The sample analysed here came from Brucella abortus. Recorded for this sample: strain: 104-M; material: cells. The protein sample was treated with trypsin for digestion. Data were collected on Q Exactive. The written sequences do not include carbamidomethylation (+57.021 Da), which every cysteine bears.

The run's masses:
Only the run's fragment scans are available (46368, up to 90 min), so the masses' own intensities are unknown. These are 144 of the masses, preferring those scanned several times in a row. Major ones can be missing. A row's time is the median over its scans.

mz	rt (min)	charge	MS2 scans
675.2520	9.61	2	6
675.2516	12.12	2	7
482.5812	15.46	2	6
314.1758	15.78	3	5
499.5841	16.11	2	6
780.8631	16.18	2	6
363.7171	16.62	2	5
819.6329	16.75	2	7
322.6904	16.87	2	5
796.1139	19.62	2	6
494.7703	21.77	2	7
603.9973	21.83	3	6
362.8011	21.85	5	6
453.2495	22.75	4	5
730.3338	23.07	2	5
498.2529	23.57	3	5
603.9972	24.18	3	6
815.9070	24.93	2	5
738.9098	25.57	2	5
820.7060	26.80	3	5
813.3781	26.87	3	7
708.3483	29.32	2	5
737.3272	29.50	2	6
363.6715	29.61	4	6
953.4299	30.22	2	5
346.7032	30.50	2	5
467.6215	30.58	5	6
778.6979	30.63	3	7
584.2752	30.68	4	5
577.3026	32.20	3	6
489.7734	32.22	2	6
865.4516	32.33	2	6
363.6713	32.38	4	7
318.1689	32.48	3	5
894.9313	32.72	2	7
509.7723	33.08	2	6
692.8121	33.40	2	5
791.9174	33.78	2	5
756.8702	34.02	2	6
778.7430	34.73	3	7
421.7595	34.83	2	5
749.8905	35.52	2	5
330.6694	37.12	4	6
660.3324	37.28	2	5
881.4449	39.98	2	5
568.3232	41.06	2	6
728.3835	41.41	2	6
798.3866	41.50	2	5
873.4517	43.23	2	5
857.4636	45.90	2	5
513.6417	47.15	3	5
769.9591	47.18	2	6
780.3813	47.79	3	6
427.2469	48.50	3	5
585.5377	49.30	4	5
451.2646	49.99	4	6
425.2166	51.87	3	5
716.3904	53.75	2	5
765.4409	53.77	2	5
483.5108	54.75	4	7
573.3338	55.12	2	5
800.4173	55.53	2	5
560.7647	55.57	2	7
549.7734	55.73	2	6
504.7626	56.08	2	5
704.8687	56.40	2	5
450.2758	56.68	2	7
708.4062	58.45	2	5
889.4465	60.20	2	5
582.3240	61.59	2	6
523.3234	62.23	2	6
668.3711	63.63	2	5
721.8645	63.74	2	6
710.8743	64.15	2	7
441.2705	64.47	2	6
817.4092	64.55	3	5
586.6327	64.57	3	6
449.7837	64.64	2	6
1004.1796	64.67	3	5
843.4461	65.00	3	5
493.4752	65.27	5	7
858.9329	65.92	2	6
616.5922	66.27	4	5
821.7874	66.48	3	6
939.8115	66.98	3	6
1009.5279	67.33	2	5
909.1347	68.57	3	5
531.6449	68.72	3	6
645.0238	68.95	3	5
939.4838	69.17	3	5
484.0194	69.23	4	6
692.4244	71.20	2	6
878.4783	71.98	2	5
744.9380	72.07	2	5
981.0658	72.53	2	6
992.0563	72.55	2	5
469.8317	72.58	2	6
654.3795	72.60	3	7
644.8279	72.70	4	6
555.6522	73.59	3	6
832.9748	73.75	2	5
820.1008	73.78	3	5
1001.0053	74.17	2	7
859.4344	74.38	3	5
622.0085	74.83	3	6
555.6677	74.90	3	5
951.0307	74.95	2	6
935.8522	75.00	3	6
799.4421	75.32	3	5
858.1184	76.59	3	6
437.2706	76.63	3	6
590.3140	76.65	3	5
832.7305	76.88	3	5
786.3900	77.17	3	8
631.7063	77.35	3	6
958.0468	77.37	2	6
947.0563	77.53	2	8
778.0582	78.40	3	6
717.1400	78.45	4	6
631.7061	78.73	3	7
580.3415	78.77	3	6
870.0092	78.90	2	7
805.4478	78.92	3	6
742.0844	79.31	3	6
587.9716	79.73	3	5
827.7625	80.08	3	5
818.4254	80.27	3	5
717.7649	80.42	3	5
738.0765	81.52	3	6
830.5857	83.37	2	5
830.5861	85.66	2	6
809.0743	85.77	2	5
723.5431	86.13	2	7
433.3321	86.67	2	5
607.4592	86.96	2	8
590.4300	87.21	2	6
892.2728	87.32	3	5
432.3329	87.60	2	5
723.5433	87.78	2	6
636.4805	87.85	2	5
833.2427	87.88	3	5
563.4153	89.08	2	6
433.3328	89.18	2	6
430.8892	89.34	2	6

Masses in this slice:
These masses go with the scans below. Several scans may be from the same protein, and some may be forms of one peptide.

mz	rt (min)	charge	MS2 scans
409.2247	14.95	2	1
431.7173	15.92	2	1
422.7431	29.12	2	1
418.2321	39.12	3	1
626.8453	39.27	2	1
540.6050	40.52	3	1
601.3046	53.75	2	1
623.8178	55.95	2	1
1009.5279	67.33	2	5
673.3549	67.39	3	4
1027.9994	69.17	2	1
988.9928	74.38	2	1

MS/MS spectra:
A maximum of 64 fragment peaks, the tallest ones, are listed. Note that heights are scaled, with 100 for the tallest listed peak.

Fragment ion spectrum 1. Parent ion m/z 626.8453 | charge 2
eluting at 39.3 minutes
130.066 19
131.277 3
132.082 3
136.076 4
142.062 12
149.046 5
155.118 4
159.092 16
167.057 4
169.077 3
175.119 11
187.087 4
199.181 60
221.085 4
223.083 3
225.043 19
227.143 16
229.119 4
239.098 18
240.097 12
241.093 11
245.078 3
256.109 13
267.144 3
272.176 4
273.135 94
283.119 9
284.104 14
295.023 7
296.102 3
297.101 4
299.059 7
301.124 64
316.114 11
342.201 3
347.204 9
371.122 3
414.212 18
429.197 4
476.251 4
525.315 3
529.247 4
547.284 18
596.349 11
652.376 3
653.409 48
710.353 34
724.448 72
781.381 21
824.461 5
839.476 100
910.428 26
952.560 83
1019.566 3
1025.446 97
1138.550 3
Proposed peptides:
1) NWIDAPVRPGK (0.90)
From: PepF, oligoendopeptidase F (pepF, Q57A02)
Explained peaks: 159.092 is imm W, 229.119 is internal ID, 273.135 is a2, 283.119 is b2-H2O, 284.104 is b2-NH3, 414.212 is b3, 529.247 is b4, 653.409 is y6, 724.448 is y7, 839.476 is y8, 952.560 is y9
Likely interfering peptide: LIDEAYAEATR/2 at m/z 626.32, with 175.119 is y1, 342.201 is b3, 347.204 is y3, 547.284 is y5, 710.353 is y6, 781.381 is y7, 910.428 is y8

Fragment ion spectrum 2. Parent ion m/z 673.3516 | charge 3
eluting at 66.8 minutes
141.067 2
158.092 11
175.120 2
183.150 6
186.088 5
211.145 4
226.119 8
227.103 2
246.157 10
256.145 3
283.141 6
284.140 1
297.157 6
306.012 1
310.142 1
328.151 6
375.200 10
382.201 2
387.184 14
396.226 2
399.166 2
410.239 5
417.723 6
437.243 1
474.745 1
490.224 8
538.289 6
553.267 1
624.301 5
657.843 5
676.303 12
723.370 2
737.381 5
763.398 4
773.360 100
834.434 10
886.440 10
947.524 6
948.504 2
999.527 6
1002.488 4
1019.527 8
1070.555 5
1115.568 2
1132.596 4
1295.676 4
Proposed peptides:
1) NAPLPETPQALIPWDEAR (0.99)
From: PepF, oligoendopeptidase F (pepF, Q57A02)
Explained peaks: 158.092 is a2, 175.120 is y1, 183.150 is internal PL-CO, 186.088 is b2, 211.145 is internal PL, 226.119 is internal PQ, 227.103 is internal PE, 246.157 is y2, 256.145 is internal PW-CO, 283.141 is b3, 284.140 is internal PW, 297.157 is internal PQA, 310.142 is internal PET-H2O, 328.151 is internal PET, 375.200 is y3, 387.184 is y6 2+, 396.226 is b4, 399.166 is internal PWD, 410.239 is internal PQAL, 437.243 is internal PLPE, 490.224 is y4, 538.289 is internal PLPET, 553.267 is internal PETPQ, 624.301 is internal PETPQA, 676.303 is y5, 723.370 is b7, 773.360 is y6, 886.440 is y7, 999.527 is y8, 1002.488 is b10-NH3, 1019.527 is b10, 1070.555 is y9, 1115.568 is b11-NH3, 1132.596 is b11, 1295.676 is y11

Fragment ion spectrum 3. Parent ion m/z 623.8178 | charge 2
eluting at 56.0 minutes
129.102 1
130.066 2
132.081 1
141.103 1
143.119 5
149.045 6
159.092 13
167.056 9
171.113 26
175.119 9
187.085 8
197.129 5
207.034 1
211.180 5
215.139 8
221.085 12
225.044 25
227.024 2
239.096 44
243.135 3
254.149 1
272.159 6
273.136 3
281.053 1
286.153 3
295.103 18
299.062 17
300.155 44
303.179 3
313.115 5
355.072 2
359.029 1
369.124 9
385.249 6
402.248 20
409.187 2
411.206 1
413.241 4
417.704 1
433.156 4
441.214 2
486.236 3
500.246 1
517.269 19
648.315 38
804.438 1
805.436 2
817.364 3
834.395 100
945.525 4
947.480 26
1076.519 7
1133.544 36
Proposed peptides:
1) IGEIWMDVQR (0.99)
From: PepF, oligoendopeptidase F (pepF, Q57A02)
Explained peaks: 143.119 is a2, 159.092 is imm W, 171.113 is b2, 175.119 is y1, 215.139 is internal EI-CO, 243.135 is internal EI, 272.159 is a3, 286.153 is y2-NH3, 300.155 is b3, 303.179 is y2, 385.249 is a4, 402.248 is y3, 409.187 is y6-NH3 2+, 413.241 is b4, 417.704 is y6 2+, 433.156 is internal WMD, 486.236 is internal GEIW, 500.246 is y4-NH3, 648.315 is y5, 817.364 is y6-NH3, 834.395 is y6, 947.480 is y7, 1076.519 is y8, 1133.544 is y9

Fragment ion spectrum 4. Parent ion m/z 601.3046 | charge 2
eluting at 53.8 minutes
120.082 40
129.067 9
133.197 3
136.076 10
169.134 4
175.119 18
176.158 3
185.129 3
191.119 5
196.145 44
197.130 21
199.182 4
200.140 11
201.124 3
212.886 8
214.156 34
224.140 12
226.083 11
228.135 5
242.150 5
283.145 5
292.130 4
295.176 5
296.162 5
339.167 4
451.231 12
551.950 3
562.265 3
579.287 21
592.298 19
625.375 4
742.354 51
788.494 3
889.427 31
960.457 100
Proposed peptides:
1) QIAFYQFER (0.99)
From: PepF, oligoendopeptidase F (pepF, Q57A02)
Explained peaks: 120.082 is imm F, 136.076 is imm Y, 175.119 is y1, 185.129 is internal IA, 214.156 is a2, 224.140 is b2-H2O, 242.150 is b2, 292.130 is internal YQ, 295.176 is b3-H2O, 296.162 is b3-NH3, 451.231 is y3, 562.265 is y4-NH3, 579.287 is y4, 592.298 is precursor-H2O 2+, 742.354 is y5, 889.427 is y6, 960.457 is y7

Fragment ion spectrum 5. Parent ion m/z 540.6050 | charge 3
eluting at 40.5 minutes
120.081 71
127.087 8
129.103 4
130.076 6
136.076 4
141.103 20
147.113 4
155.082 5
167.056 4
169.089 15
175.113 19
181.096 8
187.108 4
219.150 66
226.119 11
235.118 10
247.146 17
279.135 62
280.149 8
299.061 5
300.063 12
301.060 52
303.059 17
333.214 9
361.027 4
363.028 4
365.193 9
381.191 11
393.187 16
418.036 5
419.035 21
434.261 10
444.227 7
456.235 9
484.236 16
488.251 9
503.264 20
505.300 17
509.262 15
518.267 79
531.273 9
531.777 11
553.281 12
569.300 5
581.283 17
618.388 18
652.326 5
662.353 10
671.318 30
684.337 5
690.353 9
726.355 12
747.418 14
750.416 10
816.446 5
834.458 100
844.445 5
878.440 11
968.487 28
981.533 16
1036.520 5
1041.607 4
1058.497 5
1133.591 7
Proposed peptides:
1) APGAFAHPTVPSAHPY (0.99)
From: PepF, oligoendopeptidase F (pepF, Q57A02)
Explained peaks: 120.081 is imm F, 136.076 is imm Y, 141.103 is a2, 226.119 is b3, 279.135 is y2, 393.187 is internal PSAH, 444.227 is b5, 553.281 is y10 2+, 581.283 is internal PGAFAH, 652.326 is b7, 671.318 is y6, 726.355 is y14 2+, 968.487 is y9, 1133.591 is b12

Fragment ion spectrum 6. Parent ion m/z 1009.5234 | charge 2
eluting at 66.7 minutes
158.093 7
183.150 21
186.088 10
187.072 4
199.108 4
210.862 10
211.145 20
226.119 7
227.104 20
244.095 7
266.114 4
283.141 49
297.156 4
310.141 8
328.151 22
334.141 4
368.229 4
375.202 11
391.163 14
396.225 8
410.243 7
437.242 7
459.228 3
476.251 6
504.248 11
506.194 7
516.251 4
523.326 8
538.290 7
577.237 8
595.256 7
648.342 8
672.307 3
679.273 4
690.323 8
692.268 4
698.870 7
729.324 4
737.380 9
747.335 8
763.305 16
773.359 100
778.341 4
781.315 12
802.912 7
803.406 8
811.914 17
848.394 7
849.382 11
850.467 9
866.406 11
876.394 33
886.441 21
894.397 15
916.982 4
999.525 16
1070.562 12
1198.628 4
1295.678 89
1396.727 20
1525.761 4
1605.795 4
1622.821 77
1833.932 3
Same neutral mass as scan 2, in a different charge state and at about the same time. The peaks in common include that scan's b3, b4, y3, y6, y7, y8, y9 and y11.
Proposed peptides:
1) NAPLPETPQALIPWDEAR (0.99)
From: PepF, oligoendopeptidase F (pepF, Q57A02)
Explained peaks: 158.093 is a2, 183.150 is internal PL-CO, 186.088 is b2, 199.108 is internal TP, 211.145 is internal PL, 226.119 is internal PQ, 227.104 is internal PE, 266.114 is b3-NH3, 283.141 is b3, 297.156 is internal PQA, 310.141 is internal PET-H2O, 328.151 is internal PET, 368.229 is a4, 375.202 is y3, 396.225 is b4, 410.243 is internal PQAL, 437.242 is internal PLPE, 476.251 is b5-NH3, 523.326 is internal PQALI, 538.290 is internal PLPET, 648.342 is y11 2+, 698.870 is y12 2+, 773.359 is y6, 802.912 is y14-H2O 2+, 803.406 is y14-H2O 2+ iso1, 811.914 is y14 2+, 886.441 is y7, 916.982 is y16 2+, 999.525 is y8, 1070.562 is y9, 1198.628 is y10, 1295.678 is y11, 1396.727 is y12, 1525.761 is y13, 1605.795 is y14-NH3, 1622.821 is y14

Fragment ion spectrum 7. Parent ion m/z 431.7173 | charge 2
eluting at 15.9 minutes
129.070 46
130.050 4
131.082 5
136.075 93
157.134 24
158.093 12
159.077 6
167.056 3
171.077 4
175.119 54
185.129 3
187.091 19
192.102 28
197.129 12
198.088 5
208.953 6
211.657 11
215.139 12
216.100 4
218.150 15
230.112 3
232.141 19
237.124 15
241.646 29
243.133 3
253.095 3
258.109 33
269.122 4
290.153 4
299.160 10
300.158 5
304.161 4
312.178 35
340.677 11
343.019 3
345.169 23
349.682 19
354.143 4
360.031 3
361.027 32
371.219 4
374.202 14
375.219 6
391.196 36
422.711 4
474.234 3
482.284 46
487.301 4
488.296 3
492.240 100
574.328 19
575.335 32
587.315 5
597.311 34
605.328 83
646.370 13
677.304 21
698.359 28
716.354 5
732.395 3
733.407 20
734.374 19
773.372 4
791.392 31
Proposed peptides:
1) AGELTSER (0.99)
From: PepF, oligoendopeptidase F (pepF, Q57A02)
Explained peaks: 158.093 is y1-NH3, 175.119 is y1, 230.112 is a3, 258.109 is b3, 300.158 is internal GEL, 304.161 is y2, 391.196 is y3, 422.711 is precursor-H2O 2+, 474.234 is y4-H2O, 492.240 is y4, 587.315 is y5-H2O, 605.328 is y5, 716.354 is y6-H2O, 734.374 is y6, 791.392 is y7

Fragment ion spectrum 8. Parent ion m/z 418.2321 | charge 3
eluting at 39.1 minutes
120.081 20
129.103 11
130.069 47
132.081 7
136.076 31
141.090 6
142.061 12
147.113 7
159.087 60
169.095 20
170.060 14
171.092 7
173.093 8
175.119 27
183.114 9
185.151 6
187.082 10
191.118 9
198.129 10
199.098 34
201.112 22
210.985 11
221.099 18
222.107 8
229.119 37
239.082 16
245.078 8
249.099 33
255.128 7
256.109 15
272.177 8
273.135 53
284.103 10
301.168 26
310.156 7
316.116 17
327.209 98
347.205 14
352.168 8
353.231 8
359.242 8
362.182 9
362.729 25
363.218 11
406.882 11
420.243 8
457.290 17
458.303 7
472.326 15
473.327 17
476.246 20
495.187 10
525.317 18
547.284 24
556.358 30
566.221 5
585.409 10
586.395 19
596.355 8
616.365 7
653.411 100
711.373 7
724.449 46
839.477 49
Same neutral mass as scan 1, at another charge and at about the same time. Shared peaks include that scan's y6, y7 and y8.
Proposed peptides:
1) NWIDAPVRPGK (0.99)
From: PepF, oligoendopeptidase F (pepF, Q57A02)
Explained peaks: 129.103 is y1-H2O, 147.113 is y1, 273.135 is a2, 284.103 is b2-NH3, 327.209 is y6 2+, 353.231 is internal PVR, 362.729 is y7 2+, 420.243 is y8 2+, 457.290 is y4, 556.358 is y5, 653.411 is y6, 724.449 is y7, 839.477 is y8

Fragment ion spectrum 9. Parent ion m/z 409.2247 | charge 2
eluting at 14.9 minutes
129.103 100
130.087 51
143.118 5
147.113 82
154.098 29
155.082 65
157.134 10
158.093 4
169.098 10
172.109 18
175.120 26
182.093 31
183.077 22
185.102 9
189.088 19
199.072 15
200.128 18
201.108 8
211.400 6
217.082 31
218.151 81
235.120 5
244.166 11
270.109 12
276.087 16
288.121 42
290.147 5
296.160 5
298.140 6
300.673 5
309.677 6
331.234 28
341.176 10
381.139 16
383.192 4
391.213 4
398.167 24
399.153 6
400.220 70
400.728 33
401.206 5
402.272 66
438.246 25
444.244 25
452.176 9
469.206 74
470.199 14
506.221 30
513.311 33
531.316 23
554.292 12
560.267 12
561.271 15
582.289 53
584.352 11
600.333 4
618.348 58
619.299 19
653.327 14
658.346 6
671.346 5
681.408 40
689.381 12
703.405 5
Proposed peptides:
1) QASEALAK (0.99)
From: PepF, oligoendopeptidase F (pepF, Q57A02)
Explained peaks: 129.103 is y1-H2O, 130.087 is y1-NH3, 147.113 is y1, 172.109 is a2, 182.093 is b2-H2O, 183.077 is b2-NH3, 189.088 is internal SE-CO, 199.072 is internal SE-H2O, 217.082 is internal SE, 218.151 is y2, 270.109 is b3-NH3, 288.121 is internal ASE, 300.673 is y6-H2O 2+, 309.677 is y6 2+, 331.234 is y3, 398.167 is b4-H2O, 399.153 is b4-NH3, 400.220 is precursor-H2O 2+, 401.206 is internal SEAL, 402.272 is y4, 469.206 is b5-H2O, 531.316 is y5, 582.289 is b6-H2O, 600.333 is y6-H2O, 618.348 is y6, 653.327 is b7-H2O, 689.381 is y7

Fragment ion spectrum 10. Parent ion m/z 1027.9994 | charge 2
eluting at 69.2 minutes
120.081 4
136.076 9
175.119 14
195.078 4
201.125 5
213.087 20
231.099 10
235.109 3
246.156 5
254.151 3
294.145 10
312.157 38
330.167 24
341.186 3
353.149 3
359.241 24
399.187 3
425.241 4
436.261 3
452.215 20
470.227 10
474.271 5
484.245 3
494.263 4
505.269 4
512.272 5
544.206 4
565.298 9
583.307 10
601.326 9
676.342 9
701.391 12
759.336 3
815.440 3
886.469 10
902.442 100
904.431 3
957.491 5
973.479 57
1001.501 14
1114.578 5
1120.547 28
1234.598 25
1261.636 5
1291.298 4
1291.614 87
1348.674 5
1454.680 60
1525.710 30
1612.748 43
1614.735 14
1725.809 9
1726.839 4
Proposed peptides:
1) ETVLSAYGNFAPEMADIAR (0.99)
From: PepF, oligoendopeptidase F (pepF, Q57A02)
Explained peaks: 120.081 is imm F, 136.076 is imm Y, 175.119 is y1, 201.125 is internal TV, 213.087 is b2-H2O, 231.099 is b2, 235.109 is internal AY, 246.156 is y2, 312.157 is b3-H2O, 330.167 is b3, 359.241 is y3, 425.241 is b4-H2O, 474.271 is y4, 512.272 is b5-H2O, 544.206 is internal PEMAD, 583.307 is b6-H2O, 601.326 is b6, 676.342 is y6, 902.442 is y8, 904.431 is y17-NH3 2+, 973.479 is y9, 1120.547 is y10, 1234.598 is y11, 1291.614 is y12, 1454.680 is y13, 1525.710 is y14, 1612.748 is y15

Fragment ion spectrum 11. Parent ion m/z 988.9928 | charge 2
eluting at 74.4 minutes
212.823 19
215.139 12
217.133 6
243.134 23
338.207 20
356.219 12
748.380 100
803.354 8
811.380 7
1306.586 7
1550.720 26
Proposed peptides:
1) ELLAPFGLDASDPGFWNK (0.90)
From: PepF, oligoendopeptidase F (pepF, Q57A02)
Explained peaks: 215.139 is a2, 243.134 is b2, 338.207 is b3-H2O, 356.219 is b3, 748.380 is y6, 811.380 is y15 2+, 1306.586 is y12, 1550.720 is y14

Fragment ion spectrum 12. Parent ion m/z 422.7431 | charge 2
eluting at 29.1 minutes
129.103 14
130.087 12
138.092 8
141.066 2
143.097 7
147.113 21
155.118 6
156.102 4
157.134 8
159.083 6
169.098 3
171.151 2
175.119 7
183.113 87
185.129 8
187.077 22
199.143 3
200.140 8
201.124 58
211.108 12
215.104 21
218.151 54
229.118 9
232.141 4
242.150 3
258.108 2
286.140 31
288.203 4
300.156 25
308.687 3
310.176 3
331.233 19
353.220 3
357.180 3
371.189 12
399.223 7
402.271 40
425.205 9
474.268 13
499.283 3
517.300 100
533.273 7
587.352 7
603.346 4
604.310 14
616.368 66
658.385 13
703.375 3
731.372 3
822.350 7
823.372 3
Proposed peptides:
1) EVVDALAK (0.99)
From: PepF, oligoendopeptidase F (pepF, Q57A02)
Explained peaks: 129.103 is y1-H2O, 130.087 is y1-NH3, 147.113 is y1, 157.134 is internal AL-CO, 171.151 is internal VV-CO, 185.129 is internal AL, 199.143 is internal VV, 200.140 is y2-H2O, 201.124 is a2, 211.108 is b2-H2O, 215.104 is internal VD, 218.151 is y2, 229.118 is b2, 286.140 is internal VDA, 300.156 is internal DAL, 308.687 is y6 2+, 310.176 is b3-H2O, 331.233 is y3, 399.223 is internal VDAL, 402.271 is y4, 425.205 is b4-H2O, 517.300 is y5, 616.368 is y6
Likely interfering peptide: AAVAWEAK/2 at m/z 423.23, with 242.150 is b3, 533.273 is y4, 604.310 is y5, 703.375 is y6

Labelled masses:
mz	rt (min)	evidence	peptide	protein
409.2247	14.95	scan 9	QASEALAK	pepF
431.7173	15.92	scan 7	AGELTSER	pepF
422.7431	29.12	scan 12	EVVDALAK	pepF
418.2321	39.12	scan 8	NWIDAPVRPGK	pepF
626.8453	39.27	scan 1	NWIDAPVRPGK	pepF
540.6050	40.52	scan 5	APGAFAHPTVPSAHPY	pepF
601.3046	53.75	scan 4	QIAFYQFER	pepF
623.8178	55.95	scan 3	IGEIWMDVQR	pepF
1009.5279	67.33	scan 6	NAPLPETPQALIPWDEAR	pepF
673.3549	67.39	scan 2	NAPLPETPQALIPWDEAR	pepF
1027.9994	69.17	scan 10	ETVLSAYGNFAPEMADIAR	pepF
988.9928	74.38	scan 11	ELLAPFGLDASDPGFWNK	pepF

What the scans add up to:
- Scans 1, 2, 3, 4, 5, 6, 7, 8, 9, 10, 11 and 12: 10 peptides of PepF, oligoendopeptidase F (pepF, Q57A02). These scans cover residues 236-243, 288-295, 327-363, 369-395, 481-489, 497-514 and 586-603 of its 620 residues.